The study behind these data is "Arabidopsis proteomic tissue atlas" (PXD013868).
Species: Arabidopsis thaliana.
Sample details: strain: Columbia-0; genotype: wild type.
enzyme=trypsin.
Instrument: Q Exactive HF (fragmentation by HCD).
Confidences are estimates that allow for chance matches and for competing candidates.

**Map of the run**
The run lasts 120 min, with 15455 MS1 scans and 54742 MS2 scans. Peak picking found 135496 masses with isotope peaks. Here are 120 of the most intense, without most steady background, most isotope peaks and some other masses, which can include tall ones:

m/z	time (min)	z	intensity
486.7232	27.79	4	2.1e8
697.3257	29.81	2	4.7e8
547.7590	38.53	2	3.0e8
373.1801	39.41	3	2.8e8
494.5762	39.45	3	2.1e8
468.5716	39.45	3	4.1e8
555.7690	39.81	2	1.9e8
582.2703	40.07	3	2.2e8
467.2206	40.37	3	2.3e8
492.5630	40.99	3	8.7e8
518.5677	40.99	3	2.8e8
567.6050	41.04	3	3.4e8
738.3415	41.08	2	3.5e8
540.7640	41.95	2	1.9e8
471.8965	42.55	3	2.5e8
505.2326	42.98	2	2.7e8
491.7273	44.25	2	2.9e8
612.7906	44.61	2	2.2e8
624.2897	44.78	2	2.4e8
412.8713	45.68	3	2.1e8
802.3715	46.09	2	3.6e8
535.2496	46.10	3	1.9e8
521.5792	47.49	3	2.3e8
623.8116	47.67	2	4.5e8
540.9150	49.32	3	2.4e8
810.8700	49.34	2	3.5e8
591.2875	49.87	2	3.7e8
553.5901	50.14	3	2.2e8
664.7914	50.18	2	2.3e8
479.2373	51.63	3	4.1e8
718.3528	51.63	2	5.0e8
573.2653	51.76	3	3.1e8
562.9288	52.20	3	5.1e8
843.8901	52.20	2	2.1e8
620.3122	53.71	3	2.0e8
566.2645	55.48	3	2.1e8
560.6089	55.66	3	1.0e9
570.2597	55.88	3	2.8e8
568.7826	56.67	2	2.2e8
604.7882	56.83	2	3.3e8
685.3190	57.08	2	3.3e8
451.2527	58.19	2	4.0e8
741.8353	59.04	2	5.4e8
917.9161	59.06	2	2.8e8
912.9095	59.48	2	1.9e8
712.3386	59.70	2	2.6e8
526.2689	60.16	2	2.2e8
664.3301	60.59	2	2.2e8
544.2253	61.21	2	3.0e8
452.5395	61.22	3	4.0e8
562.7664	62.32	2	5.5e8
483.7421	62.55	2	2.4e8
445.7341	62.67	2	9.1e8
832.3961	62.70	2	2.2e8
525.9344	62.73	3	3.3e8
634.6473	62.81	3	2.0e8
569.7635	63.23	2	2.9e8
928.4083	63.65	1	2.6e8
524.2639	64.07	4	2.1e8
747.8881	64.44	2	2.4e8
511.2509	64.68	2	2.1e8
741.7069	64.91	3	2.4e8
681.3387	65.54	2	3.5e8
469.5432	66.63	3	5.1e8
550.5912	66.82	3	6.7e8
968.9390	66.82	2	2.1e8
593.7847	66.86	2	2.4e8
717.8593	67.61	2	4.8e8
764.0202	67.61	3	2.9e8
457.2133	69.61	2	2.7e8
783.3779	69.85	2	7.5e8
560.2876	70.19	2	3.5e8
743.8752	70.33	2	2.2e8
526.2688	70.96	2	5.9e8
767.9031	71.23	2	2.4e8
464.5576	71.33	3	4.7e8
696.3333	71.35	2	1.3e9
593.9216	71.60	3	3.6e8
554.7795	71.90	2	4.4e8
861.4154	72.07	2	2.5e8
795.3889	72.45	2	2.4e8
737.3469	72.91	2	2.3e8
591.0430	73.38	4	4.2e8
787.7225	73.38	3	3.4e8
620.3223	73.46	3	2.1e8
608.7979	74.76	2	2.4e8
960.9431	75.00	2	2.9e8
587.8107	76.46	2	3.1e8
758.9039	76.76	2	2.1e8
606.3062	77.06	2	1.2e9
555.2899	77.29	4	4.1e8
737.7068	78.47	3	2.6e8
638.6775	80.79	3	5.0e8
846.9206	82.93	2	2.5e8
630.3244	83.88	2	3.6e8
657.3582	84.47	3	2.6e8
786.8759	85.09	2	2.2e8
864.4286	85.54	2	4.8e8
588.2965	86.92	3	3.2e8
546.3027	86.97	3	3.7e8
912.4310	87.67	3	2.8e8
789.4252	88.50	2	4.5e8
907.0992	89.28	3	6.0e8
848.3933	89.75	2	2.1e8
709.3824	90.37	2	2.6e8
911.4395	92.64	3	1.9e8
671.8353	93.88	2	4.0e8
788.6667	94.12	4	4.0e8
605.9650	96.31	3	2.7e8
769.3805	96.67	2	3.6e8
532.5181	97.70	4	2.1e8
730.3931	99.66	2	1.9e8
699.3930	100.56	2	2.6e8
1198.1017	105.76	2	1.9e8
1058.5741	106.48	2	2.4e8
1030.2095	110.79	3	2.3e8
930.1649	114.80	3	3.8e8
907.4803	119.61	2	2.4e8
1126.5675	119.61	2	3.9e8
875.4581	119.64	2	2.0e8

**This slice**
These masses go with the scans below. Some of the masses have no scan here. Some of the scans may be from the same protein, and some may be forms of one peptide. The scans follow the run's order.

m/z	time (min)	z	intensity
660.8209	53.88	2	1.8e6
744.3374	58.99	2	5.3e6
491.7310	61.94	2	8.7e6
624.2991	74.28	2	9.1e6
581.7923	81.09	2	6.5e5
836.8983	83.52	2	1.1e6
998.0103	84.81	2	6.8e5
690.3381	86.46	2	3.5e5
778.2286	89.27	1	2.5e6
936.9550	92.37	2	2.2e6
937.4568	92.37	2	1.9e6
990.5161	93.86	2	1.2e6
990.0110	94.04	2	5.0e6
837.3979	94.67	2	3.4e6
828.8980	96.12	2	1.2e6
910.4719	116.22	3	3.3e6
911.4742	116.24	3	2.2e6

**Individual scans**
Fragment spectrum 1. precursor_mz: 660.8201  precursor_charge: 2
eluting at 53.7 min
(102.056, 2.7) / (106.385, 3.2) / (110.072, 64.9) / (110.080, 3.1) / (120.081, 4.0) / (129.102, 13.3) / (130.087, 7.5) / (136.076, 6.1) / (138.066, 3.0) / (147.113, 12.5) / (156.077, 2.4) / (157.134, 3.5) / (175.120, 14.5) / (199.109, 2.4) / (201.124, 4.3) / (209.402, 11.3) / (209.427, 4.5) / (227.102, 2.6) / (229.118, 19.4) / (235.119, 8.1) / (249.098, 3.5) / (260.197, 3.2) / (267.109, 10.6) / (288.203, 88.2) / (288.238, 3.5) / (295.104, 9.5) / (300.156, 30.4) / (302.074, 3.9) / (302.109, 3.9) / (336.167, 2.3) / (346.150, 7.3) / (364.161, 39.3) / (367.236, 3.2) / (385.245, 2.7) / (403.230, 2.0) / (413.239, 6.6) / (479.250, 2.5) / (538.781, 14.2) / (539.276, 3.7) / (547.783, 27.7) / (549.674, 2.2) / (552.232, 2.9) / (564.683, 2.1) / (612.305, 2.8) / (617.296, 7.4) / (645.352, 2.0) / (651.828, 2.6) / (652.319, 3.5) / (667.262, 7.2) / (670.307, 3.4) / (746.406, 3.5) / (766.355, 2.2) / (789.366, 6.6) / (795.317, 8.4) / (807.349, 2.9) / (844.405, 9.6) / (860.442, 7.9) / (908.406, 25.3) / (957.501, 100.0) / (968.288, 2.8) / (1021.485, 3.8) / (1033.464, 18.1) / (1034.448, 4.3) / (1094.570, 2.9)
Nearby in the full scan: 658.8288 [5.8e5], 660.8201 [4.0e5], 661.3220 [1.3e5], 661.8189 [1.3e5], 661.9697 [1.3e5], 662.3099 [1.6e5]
Proposed sequence: LDAILQDM[Oxidation]EEK
Assignment confidence: near certain, 99%
From: Prefoldin subunit 6 (PFD6, Q2HIK4)
Fragment assignments:
m/z 102.056: immonium E
m/z 129.102: y_1-18
m/z 130.087: y_1-17
m/z 147.113: y_1
m/z 201.124: a_2
m/z 229.118: b_2
m/z 300.156: b_3
m/z 385.245: a_4
m/z 413.239: b_4
m/z 552.232: y_4
m/z 667.262: y_5
m/z 795.317: y_6
m/z 844.405: y_7-64
m/z 908.406: y_7
m/z 1021.485: y_8

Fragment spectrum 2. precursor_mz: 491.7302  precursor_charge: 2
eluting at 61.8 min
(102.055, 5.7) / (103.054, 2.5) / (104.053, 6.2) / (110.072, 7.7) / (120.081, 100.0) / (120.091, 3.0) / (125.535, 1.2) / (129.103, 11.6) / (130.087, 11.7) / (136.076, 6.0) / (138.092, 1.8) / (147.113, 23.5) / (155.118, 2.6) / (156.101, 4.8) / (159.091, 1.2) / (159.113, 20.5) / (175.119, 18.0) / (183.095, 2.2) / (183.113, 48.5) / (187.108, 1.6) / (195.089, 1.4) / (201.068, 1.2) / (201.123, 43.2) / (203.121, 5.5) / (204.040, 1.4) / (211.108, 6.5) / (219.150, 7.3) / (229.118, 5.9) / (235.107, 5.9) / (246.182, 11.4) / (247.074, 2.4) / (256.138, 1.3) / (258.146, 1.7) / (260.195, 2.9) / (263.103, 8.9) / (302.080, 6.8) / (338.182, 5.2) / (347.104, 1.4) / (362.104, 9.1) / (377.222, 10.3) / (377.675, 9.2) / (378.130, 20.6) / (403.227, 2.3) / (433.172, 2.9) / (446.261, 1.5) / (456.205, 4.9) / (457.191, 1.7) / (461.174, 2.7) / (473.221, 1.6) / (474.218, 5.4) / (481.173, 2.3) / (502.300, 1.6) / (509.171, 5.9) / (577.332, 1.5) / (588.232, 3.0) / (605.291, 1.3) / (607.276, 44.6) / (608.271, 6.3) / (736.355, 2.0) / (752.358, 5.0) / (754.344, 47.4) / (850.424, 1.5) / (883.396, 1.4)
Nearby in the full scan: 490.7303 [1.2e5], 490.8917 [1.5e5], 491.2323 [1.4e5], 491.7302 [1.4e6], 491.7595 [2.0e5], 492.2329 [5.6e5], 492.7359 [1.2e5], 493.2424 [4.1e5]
Proposed sequence: EVFDDMVK
Assignment confidence: likely, 80%
From: Pentatricopeptide repeat-containing protein At2g16880 (At2g16880, Q9ZVX5), if the peptide is right
Fragment assignments:
m/z 102.055: a_1
m/z 104.053: immonium M
m/z 120.081: immonium F
m/z 129.103: y_1-18
m/z 130.087: y_1-17
m/z 147.113: y_1
m/z 201.123: a_2
m/z 211.108: b_2-18
m/z 229.118: b_2
m/z 235.107: int. FD-28
m/z 246.182: y_2
m/z 247.074: int. DM
m/z 263.103: int. FD
m/z 362.104: int. DDM
m/z 377.222: y_3
m/z 377.675: y_6(2+)
m/z 378.130: int. FDD
m/z 509.171: int. FDDM
m/z 588.232: b_5-18
m/z 607.276: y_5
m/z 754.344: y_6

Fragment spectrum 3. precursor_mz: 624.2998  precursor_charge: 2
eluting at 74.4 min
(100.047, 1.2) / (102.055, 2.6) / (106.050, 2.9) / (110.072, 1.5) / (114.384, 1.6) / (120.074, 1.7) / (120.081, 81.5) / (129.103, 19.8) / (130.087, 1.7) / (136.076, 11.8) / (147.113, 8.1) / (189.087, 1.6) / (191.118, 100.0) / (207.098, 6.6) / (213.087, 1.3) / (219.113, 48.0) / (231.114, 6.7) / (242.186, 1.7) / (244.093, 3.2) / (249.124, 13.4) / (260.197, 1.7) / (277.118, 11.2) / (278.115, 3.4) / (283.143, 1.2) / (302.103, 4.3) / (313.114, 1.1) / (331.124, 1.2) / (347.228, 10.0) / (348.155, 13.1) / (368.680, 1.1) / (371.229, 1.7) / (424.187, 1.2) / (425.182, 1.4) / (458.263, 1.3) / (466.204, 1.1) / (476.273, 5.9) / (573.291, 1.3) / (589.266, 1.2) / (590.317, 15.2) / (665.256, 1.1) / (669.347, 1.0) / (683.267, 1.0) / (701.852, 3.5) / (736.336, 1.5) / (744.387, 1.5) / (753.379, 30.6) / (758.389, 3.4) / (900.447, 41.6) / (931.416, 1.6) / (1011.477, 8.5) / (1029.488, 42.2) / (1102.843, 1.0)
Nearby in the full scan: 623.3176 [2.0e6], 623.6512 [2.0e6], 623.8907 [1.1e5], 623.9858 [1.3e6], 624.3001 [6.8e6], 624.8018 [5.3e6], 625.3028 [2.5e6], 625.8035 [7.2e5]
Proposed sequence: AFEFYNESIK
Assignment confidence: near certain, 99%
From: Pentatricopeptide repeat-containing protein At2g16880 (At2g16880, Q9ZVX5)
Fragment assignments:
m/z 102.055: immonium E
m/z 120.081: immonium F
m/z 129.103: y_1-18
m/z 130.087: y_1-17
m/z 136.076: immonium Y
m/z 147.113: y_1
m/z 191.118: a_2
m/z 219.113: b_2
m/z 242.186: y_2-18
m/z 244.093: int. NE
m/z 249.124: int. FE-28
m/z 260.197: y_2
m/z 277.118: int. FE
m/z 278.115: int. YN
m/z 313.114: int. NES-18
m/z 331.124: int. NES
m/z 347.228: y_3
m/z 348.155: b_3
m/z 368.680: y_6-17(2+)
m/z 424.187: int. FEF
m/z 425.182: int. FYN
m/z 458.263: y_4-18
m/z 476.273: y_4
m/z 573.291: y_5-17
m/z 590.317: y_5
m/z 753.379: y_6
m/z 900.447: y_7
m/z 1011.477: y_8-18
m/z 1029.488: y_8

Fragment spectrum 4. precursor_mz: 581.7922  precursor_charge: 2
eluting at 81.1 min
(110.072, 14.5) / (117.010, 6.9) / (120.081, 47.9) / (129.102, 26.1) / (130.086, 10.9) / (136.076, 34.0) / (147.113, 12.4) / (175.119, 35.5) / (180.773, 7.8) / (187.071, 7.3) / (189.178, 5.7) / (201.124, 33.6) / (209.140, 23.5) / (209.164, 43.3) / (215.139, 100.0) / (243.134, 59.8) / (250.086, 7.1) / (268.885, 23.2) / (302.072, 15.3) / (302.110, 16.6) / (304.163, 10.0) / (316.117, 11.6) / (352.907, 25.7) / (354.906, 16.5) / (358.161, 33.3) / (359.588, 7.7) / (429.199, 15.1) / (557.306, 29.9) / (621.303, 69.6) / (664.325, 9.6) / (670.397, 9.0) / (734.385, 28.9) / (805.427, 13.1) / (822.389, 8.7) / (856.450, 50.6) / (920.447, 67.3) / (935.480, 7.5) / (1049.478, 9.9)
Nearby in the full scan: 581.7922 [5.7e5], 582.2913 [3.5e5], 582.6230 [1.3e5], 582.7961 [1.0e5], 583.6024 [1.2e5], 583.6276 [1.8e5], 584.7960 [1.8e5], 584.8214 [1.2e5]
Proposed sequence: LEDALGM[Oxidation]LER
Assignment confidence: near certain, 99%
From: Pentatricopeptide repeat-containing protein At2g16880 (At2g16880, Q9ZVX5)
Fragment assignments:
m/z 175.119: y_1
m/z 187.071: int. DA
m/z 215.139: a_2
m/z 243.134: b_2
m/z 304.163: y_2
m/z 358.161: b_3
m/z 429.199: b_4
m/z 557.306: y_5-64
m/z 621.303: y_5
m/z 734.385: y_6
m/z 805.427: y_7
m/z 856.450: y_8-64
m/z 920.447: y_8
m/z 1049.478: y_9

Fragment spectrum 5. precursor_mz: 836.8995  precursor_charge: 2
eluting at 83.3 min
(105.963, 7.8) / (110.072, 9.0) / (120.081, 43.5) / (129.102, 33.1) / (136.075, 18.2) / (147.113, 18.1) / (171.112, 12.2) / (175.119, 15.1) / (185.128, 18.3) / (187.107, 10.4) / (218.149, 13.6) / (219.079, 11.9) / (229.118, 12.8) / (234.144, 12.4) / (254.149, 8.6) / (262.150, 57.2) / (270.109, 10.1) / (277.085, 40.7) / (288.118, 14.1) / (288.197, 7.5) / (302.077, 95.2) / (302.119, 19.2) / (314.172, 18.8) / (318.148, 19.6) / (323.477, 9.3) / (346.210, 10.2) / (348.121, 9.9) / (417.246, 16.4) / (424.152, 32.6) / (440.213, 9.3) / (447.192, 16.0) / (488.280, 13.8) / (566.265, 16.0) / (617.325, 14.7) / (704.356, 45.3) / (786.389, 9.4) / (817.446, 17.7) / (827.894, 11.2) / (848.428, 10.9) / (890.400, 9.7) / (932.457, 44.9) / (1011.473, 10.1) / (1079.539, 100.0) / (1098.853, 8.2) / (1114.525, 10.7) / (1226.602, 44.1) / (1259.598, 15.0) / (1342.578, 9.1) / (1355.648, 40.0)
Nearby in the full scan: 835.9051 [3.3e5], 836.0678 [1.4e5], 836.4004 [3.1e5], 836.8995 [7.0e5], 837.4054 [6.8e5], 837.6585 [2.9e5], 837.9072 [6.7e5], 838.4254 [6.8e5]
Proposed sequence: VSMEFFDLSEAAQAK
Assignment confidence: likely, 75%
Competing matches: VAM[Oxidation]EFFDLSEAAQAK (long shot, 10%)
Fragment assignments, assuming the first:
m/z 120.081: immonium F
m/z 129.102: y_1-18
m/z 147.113: y_1
m/z 187.107: b_2
m/z 218.149: y_2
m/z 219.079: int. SM
m/z 229.118: int. DL
m/z 270.109: int. SEA-18
m/z 288.118: int. SEA
m/z 318.148: b_3
m/z 346.210: y_3
m/z 348.121: int. SME
m/z 417.246: y_4
m/z 447.192: b_4
m/z 488.280: y_5
m/z 617.325: y_6
m/z 704.356: y_7
m/z 817.446: y_8
m/z 827.894: precursor-18(2+)
m/z 932.457: y_9
m/z 1079.539: y_10
m/z 1226.602: y_11
m/z 1355.648: y_12

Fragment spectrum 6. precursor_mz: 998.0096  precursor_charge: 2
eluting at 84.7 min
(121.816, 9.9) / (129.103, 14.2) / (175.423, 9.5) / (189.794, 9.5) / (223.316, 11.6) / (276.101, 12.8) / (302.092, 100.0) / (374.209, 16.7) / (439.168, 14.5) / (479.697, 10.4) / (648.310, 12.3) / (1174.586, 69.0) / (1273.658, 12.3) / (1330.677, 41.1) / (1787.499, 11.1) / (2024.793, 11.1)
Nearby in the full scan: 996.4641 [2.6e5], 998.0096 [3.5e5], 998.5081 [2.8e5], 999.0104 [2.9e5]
Proposed sequence: LIM[Oxidation]QYGVGLDGVDIDAATK
Assignment confidence: toss-up, 60%
From: RING-type E3 ubiquitin transferase (AT9943_LOCUS5285, A0A7G2E6S4), if the peptide is right
Fragment assignments:
m/z 129.103: y_1-18
m/z 276.101: int. M[Oxidation]Q
m/z 374.209: b_3
m/z 439.168: int. M[Oxidation]QY
m/z 648.310: b_5-17
m/z 1174.586: y_12
m/z 1273.658: y_13
m/z 1330.677: y_14

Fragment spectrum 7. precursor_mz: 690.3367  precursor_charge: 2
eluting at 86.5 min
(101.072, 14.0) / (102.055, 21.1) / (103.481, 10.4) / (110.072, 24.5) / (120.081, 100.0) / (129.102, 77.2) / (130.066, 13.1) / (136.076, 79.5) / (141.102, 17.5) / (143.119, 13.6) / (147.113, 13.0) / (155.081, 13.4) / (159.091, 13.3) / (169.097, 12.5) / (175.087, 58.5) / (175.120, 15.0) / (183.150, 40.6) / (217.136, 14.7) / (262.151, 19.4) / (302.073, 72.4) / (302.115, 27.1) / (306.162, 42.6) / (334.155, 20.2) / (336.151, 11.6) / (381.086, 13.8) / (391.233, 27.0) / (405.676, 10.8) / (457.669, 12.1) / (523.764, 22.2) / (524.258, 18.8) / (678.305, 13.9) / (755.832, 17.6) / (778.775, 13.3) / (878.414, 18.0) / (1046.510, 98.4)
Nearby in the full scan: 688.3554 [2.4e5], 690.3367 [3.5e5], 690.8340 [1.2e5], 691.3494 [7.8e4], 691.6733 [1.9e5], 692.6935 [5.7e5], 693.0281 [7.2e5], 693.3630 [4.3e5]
Proposed sequence: FWPASIVDSDSR
Assignment confidence: toss-up, 55%
From: RING-type E3 ubiquitin transferase (AT9943_LOCUS5285, A0A7G2E6S4), if the peptide is right
Fragment assignments:
m/z 120.081: immonium F
m/z 159.091: immonium W
m/z 175.120: y_1
m/z 262.151: y_2
m/z 306.162: a_2
m/z 334.155: b_2
m/z 523.764: y_10(2+)
m/z 678.305: y_6
m/z 878.414: y_8
m/z 1046.510: y_10

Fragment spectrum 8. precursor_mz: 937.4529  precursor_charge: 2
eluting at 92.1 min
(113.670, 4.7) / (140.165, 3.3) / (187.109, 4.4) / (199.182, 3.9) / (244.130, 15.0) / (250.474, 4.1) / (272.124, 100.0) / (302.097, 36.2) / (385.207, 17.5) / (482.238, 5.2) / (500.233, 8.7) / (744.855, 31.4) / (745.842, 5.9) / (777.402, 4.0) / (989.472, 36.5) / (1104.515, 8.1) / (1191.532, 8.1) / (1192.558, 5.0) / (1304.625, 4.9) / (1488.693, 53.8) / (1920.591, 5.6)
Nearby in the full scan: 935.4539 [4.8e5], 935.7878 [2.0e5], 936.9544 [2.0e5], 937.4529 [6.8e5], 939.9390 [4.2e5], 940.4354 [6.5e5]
Proposed sequence: DGVIPSLSDPDC[Carbamidomethyl]SELLR selected as M+1
Assignment confidence: very likely, 90%
From: FH protein interacting protein FIP2 (FIP2, Q9SE95)
Fragment assignments:
m/z 244.130: a_3
m/z 272.124: b_3
m/z 385.207: b_4
m/z 500.233: int. PSLSD
m/z 744.855: y_13(2+)
m/z 777.402: y_6
m/z 989.472: y_8
m/z 1104.515: y_9
m/z 1191.532: y_10
m/z 1304.625: y_11
m/z 1488.693: y_13

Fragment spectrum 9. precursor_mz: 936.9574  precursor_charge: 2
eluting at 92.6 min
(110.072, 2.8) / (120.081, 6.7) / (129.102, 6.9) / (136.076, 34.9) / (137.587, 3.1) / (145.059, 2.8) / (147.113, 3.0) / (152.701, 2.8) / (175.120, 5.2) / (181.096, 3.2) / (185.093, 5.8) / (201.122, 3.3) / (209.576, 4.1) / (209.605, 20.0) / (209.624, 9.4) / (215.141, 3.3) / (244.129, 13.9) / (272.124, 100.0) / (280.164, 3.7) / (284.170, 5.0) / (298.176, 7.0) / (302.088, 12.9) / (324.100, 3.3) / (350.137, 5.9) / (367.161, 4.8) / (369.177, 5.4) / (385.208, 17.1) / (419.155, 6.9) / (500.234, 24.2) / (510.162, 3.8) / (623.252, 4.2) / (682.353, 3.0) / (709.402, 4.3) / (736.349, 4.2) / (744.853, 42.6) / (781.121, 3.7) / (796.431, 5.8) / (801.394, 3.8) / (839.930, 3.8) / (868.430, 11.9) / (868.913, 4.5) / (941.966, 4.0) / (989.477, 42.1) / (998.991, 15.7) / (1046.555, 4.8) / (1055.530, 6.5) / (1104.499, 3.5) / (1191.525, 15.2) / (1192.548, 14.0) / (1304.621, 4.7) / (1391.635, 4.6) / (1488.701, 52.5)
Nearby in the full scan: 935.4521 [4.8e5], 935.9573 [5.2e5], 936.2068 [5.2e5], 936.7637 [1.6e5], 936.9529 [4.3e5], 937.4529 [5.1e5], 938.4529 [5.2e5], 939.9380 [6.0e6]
Proposed sequence: DGVIPSLSDPDC[Carbamidomethyl]SELLR
Assignment confidence: near certain, 99%
From: FH protein interacting protein FIP2 (FIP2, Q9SE95)
Fragment assignments:
m/z 145.059: a_2
m/z 175.120: y_1
m/z 185.093: int. PS
m/z 201.122: int. SL
m/z 244.129: a_3
m/z 272.124: b_3
m/z 280.164: int. IPS-18
m/z 298.176: int. IPS
m/z 385.208: b_4
m/z 500.234: int. PSLSD
m/z 736.349: y_13-17(2+)
m/z 744.853: y_13(2+)
m/z 801.394: y_14(2+)
m/z 989.477: y_8
m/z 1104.499: y_9
m/z 1191.525: y_10
m/z 1304.621: y_11
m/z 1391.635: y_12
m/z 1488.701: y_13

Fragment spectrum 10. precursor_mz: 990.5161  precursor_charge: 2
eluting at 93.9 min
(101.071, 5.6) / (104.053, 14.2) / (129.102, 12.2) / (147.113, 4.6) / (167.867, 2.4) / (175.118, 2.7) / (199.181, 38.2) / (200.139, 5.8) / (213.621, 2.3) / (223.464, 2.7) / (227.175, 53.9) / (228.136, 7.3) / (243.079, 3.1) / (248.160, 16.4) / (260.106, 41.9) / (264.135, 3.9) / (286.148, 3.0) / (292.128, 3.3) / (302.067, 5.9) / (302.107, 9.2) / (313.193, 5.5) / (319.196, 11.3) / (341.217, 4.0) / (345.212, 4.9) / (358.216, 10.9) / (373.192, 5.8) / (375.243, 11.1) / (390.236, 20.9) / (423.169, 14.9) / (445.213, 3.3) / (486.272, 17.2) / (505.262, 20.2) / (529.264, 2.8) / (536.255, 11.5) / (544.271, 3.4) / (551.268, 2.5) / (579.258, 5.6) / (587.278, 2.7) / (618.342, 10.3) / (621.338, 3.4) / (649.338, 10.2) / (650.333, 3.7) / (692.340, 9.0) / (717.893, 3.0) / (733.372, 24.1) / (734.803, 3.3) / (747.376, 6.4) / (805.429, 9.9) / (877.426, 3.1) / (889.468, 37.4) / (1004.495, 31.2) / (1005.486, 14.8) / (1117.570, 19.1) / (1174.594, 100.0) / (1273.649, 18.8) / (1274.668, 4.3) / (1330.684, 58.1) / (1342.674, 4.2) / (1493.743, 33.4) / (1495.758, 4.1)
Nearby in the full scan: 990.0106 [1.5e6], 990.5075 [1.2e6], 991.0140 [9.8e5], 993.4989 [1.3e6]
Proposed sequence: LIMQYGVGLDGVDIDAATK selected as M+1
Assignment confidence: near certain, 99%
From: RING-type E3 ubiquitin transferase (AT9943_LOCUS5285, A0A7G2E6S4)
Fragment assignments:
m/z 101.071: immonium Q
m/z 104.053: immonium M
m/z 129.102: y_1-18
m/z 147.113: y_1
m/z 199.181: a_2
m/z 227.175: b_2
m/z 248.160: y_2
m/z 260.106: int. MQ
m/z 264.135: int. QY-28
m/z 292.128: int. QY
m/z 319.196: y_3
m/z 358.216: b_3
m/z 373.192: int. IMQ
m/z 390.236: y_4
m/z 423.169: int. MQY
m/z 486.272: b_4
m/z 505.262: y_5
m/z 536.255: int. IMQY
m/z 618.342: y_6
m/z 621.338: a_5
m/z 649.338: b_5
m/z 733.372: y_7
m/z 747.376: y_15(2+)
m/z 805.429: b_7
m/z 889.468: y_9
m/z 1004.495: y_10
m/z 1117.570: y_11
m/z 1174.594: y_12
m/z 1273.649: y_13
m/z 1330.684: y_14
m/z 1493.743: y_15

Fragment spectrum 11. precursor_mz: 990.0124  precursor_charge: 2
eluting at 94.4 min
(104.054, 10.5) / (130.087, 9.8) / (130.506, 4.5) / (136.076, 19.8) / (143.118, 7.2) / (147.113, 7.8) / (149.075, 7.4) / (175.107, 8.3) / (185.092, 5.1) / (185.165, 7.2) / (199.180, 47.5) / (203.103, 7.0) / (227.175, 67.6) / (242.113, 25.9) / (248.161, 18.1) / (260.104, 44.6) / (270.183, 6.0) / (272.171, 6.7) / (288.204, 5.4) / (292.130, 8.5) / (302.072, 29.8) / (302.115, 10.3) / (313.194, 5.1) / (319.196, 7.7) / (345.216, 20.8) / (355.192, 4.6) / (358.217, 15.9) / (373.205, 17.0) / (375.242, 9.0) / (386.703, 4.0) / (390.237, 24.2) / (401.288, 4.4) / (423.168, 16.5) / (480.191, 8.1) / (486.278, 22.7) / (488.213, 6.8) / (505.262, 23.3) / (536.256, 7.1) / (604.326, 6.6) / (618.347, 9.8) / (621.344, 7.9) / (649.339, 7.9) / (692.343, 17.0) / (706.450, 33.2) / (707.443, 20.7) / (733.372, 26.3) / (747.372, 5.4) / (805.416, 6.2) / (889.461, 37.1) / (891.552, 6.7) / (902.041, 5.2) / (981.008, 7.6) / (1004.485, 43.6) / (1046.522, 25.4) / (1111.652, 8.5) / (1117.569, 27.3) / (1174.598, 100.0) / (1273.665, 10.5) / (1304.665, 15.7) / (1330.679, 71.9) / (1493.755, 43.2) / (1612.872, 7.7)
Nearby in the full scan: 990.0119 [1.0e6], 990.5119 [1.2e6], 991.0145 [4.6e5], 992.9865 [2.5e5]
Proposed sequence: LIMQYGVGLDGVDIDAATK
Assignment confidence: near certain, 99%
From: RING-type E3 ubiquitin transferase (AT9943_LOCUS5285, A0A7G2E6S4)
Fragment assignments:
m/z 104.054: immonium M
m/z 130.087: y_1-17
m/z 136.076: immonium Y
m/z 147.113: y_1
m/z 199.180: a_2
m/z 227.175: b_2
m/z 248.161: y_2
m/z 270.183: int. VGL
m/z 292.130: int. QY
m/z 319.196: y_3
m/z 358.217: b_3
m/z 373.205: y_4-17
m/z 390.237: y_4
m/z 423.168: int. MQY
m/z 480.191: int. MQYG
m/z 486.278: b_4
m/z 505.262: y_5
m/z 536.256: int. IMQY
m/z 618.347: y_6
m/z 621.344: a_5
m/z 649.339: b_5
m/z 733.372: y_7
m/z 747.372: y_15(2+)
m/z 805.416: b_7
m/z 889.461: y_9
m/z 981.008: precursor-18(2+)
m/z 1004.485: y_10
m/z 1117.569: y_11
m/z 1174.598: y_12
m/z 1273.665: y_13
m/z 1330.679: y_14
m/z 1493.755: y_15

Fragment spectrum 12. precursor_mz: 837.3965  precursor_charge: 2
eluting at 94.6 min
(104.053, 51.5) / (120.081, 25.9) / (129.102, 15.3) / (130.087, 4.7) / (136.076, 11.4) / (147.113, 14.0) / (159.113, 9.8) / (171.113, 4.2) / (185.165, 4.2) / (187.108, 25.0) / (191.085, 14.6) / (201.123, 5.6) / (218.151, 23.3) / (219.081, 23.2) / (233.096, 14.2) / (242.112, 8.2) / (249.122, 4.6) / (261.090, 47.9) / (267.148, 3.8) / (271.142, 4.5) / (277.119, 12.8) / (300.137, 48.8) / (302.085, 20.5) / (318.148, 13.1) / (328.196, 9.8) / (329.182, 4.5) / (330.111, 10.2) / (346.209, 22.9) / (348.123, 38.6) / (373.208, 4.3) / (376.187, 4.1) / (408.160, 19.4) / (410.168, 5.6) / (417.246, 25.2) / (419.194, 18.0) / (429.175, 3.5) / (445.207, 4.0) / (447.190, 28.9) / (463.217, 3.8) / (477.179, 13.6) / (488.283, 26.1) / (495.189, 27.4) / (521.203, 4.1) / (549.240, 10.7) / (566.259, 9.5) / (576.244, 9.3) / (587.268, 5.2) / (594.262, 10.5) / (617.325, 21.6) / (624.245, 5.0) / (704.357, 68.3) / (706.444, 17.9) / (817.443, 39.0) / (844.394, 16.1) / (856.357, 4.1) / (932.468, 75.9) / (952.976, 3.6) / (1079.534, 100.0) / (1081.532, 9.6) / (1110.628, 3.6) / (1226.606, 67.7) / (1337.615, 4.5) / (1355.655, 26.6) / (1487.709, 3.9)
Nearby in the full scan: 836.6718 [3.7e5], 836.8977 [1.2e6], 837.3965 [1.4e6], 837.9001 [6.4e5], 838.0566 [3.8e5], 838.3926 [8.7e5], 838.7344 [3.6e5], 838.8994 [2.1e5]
Proposed sequence: VSMEFFDLSEAAQAK selected as M+1
Assignment confidence: likely, 80%
Competing matches: VAM[Oxidation]EFFDLSEAAQAK selected as M+1 (long shot, 10%)
Fragment assignments, assuming the first:
m/z 104.053: immonium M
m/z 120.081: immonium F
m/z 129.102: y_1-18
m/z 130.087: y_1-17
m/z 147.113: y_1
m/z 159.113: a_2
m/z 187.108: b_2
m/z 191.085: int. SM-28
m/z 201.123: y_2-17
m/z 218.151: y_2
m/z 219.081: int. SM
m/z 233.096: int. ME-28
m/z 249.122: int. EF-28
m/z 261.090: int. ME
m/z 271.142: int. AAQ
m/z 277.119: int. EF
m/z 300.137: b_3-18
m/z 318.148: b_3
m/z 328.196: y_3-18
m/z 329.182: y_3-17
m/z 330.111: int. SME-18
m/z 346.209: y_3
m/z 348.123: int. SME
m/z 376.187: int. FDL
m/z 408.160: int. MEF
m/z 410.168: int. FFD
m/z 417.246: y_4
m/z 419.194: a_4
m/z 447.190: b_4
m/z 463.217: int. FDLS
m/z 488.283: y_5
m/z 495.189: int. SMEF
m/z 576.244: b_5-18
m/z 594.262: b_5
m/z 617.325: y_6
m/z 704.357: y_7
m/z 817.443: y_8
m/z 856.357: b_7
m/z 932.468: y_9
m/z 1079.534: y_10
m/z 1226.606: y_11
m/z 1355.655: y_12

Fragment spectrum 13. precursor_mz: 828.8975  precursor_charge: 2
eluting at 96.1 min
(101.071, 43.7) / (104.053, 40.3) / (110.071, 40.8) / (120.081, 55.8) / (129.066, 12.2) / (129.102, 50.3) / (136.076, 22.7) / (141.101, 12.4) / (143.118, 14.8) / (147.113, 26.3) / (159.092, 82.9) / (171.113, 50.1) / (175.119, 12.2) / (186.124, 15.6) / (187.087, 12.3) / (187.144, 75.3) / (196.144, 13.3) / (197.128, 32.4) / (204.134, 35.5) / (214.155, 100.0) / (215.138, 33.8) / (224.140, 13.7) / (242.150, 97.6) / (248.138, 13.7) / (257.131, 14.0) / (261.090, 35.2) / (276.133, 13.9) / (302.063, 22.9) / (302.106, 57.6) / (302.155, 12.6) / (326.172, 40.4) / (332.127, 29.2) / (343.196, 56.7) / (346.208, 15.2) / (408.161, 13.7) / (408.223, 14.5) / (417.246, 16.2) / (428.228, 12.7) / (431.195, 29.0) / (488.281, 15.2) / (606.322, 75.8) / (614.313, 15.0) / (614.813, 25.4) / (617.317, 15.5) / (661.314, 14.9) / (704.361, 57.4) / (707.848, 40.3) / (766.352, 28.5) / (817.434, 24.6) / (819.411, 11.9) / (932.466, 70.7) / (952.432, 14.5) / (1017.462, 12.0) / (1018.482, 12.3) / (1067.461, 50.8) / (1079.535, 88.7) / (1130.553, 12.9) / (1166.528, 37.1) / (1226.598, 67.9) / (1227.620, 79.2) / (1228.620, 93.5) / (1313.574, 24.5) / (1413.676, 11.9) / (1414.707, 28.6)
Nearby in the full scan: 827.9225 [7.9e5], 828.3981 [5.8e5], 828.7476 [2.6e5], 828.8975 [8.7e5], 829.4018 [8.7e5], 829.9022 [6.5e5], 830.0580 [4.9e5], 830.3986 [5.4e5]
Proposed sequence: VAMEFFDLSEAAQAK
Assignment confidence: near certain, 99%
From: Mitotic checkpoint protein BUB3.1 (BUB3.1, Q9LJN8)
Fragment assignments:
m/z 101.071: immonium Q
m/z 104.053: immonium M
m/z 120.081: immonium F
m/z 129.102: y_1-18
m/z 143.118: a_2
m/z 147.113: y_1
m/z 171.113: b_2
m/z 302.155: b_3
m/z 332.127: int. AME
m/z 346.208: y_3
m/z 408.161: int. MEF
m/z 417.246: y_4
m/z 431.195: b_4
m/z 488.281: y_5
m/z 617.317: y_6
m/z 704.361: y_7
m/z 817.434: y_8
m/z 932.466: y_9
m/z 1079.535: y_10
m/z 1226.598: y_11

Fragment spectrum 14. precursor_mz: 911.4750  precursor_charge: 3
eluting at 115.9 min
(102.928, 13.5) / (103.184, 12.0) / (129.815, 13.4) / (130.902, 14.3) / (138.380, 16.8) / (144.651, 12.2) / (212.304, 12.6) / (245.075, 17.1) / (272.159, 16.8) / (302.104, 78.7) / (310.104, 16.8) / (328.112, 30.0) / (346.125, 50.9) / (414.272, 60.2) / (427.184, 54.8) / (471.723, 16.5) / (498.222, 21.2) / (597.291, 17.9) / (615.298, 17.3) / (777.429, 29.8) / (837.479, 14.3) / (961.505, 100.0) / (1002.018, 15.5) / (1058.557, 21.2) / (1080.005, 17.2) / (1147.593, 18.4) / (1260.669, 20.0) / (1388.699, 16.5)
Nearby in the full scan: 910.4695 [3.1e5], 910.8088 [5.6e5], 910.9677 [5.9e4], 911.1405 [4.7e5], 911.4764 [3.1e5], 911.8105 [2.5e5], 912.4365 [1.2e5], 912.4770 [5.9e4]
Proposed sequence: EDTVAVLVSLGADAGALADPSPEHPLGK selected as M+3
Assignment confidence: very likely, 90%
From: Calmodulin-binding transcription activator 2 (CAMTA2, Q6NPP4)
Fragment assignments:
m/z 245.075: b_2
m/z 272.159: int. TVA
m/z 328.112: b_3-18
m/z 346.125: b_3
m/z 414.272: y_4
m/z 427.184: b_4-18
m/z 498.222: b_5-18
m/z 597.291: b_6-18
m/z 615.298: b_6
m/z 777.429: y_7
m/z 961.505: y_9
m/z 1147.593: y_11
m/z 1260.669: y_12
m/z 1388.699: y_14

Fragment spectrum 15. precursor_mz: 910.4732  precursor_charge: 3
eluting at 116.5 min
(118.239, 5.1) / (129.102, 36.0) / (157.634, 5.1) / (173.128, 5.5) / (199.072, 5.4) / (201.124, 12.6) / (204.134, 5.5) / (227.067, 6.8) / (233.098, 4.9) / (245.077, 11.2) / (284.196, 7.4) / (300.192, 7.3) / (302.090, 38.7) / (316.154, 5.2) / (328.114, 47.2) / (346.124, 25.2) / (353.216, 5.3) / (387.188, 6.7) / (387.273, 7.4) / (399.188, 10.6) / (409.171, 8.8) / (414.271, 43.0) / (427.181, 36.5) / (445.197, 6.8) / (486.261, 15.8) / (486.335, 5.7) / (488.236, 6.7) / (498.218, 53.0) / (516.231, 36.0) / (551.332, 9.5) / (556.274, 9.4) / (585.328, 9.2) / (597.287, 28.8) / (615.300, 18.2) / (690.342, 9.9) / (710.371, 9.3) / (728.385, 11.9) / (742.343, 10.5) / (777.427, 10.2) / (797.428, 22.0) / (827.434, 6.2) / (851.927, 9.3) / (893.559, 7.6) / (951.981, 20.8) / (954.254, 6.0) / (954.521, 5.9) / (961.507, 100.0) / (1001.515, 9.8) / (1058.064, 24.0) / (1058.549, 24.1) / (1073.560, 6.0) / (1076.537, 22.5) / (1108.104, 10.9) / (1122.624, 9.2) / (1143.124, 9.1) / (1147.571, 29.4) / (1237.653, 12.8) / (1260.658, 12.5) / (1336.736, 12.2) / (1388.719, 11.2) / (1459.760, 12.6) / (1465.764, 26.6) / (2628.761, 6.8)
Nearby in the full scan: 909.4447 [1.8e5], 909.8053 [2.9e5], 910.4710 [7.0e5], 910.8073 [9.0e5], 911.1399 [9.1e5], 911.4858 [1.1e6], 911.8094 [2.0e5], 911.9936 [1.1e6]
Proposed sequence: EDTVAVLVSLGADAGALADPSPEHPLGK
Assignment confidence: near certain, 99%
From: Calmodulin-binding transcription activator 2 (CAMTA2, Q6NPP4)
Fragment assignments:
m/z 129.102: y_1-18
m/z 173.128: int. TV-28
m/z 201.124: int. TV
m/z 204.134: y_2
m/z 227.067: b_2-18
m/z 245.077: b_2
m/z 284.196: int. AVL
m/z 300.192: y_3-17
m/z 316.154: int. DTV
m/z 328.114: b_3-18
m/z 346.124: b_3
m/z 387.188: int. DTVA
m/z 414.271: y_4
m/z 427.181: b_4-18
m/z 445.197: b_4
m/z 488.236: a_5
m/z 498.218: b_5-18
m/z 516.231: b_5
m/z 551.332: y_5
m/z 597.287: b_6-18
m/z 615.300: b_6
m/z 710.371: b_7-18
m/z 728.385: b_7
m/z 777.427: y_7
m/z 851.927: y_18(2+)
m/z 951.981: y_20(2+)
m/z 961.507: y_9
m/z 1001.515: y_21(2+)
m/z 1058.064: y_22(2+)
m/z 1076.537: y_10
m/z 1143.124: y_24(2+)
m/z 1147.571: y_11
m/z 1260.658: y_12
m/z 1388.719: y_14
m/z 1459.760: y_15

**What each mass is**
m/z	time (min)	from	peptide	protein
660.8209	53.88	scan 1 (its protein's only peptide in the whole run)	LDAILQDM[Oxidation]EEK	PFD6 (rests on one peptide)
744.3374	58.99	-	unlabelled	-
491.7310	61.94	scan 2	EVFDDMVK (uncertain)	At2g16880, if the peptide is right
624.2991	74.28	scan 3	AFEFYNESIK	At2g16880
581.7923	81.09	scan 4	LEDALGM[Oxidation]LER	At2g16880
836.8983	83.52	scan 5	VSMEFFDLSEAAQAK (uncertain)	-
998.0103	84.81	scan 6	LIM[Oxidation]QYGVGLDGVDIDAATK (uncertain)	RING-type E3 ubiquitin transferase (A0A7G2E6S4), if the peptide is right
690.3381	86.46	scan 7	FWPASIVDSDSR (uncertain)	RING-type E3 ubiquitin transferase (A0A7G2E6S4), if the peptide is right
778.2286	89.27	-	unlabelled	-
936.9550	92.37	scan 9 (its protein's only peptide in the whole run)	DGVIPSLSDPDC[Carbamidomethyl]SELLR	FIP2 (rests on one peptide)
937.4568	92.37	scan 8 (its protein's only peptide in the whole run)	DGVIPSLSDPDC[Carbamidomethyl]SELLR selected as M+1	FIP2 (rests on one peptide)
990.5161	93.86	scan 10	LIMQYGVGLDGVDIDAATK selected as M+1	RING-type E3 ubiquitin transferase (A0A7G2E6S4)
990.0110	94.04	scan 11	LIMQYGVGLDGVDIDAATK	RING-type E3 ubiquitin transferase (A0A7G2E6S4)
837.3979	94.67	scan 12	VSMEFFDLSEAAQAK selected as M+1 (uncertain)	-
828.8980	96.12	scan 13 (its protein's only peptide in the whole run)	VAMEFFDLSEAAQAK	BUB3.1 (rests on one peptide)
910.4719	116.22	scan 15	EDTVAVLVSLGADAGALADPSPEHPLGK	CAMTA2
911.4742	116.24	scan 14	EDTVAVLVSLGADAGALADPSPEHPLGK selected as M+3	CAMTA2

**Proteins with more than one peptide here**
- Scans 3 and 4: 2 peptides of Pentatricopeptide repeat-containing protein At2g16880 (At2g16880, Q9ZVX5). These scans cover residues 220-229 and 575-584 of its 743 residues. Scan 2 may belong here too.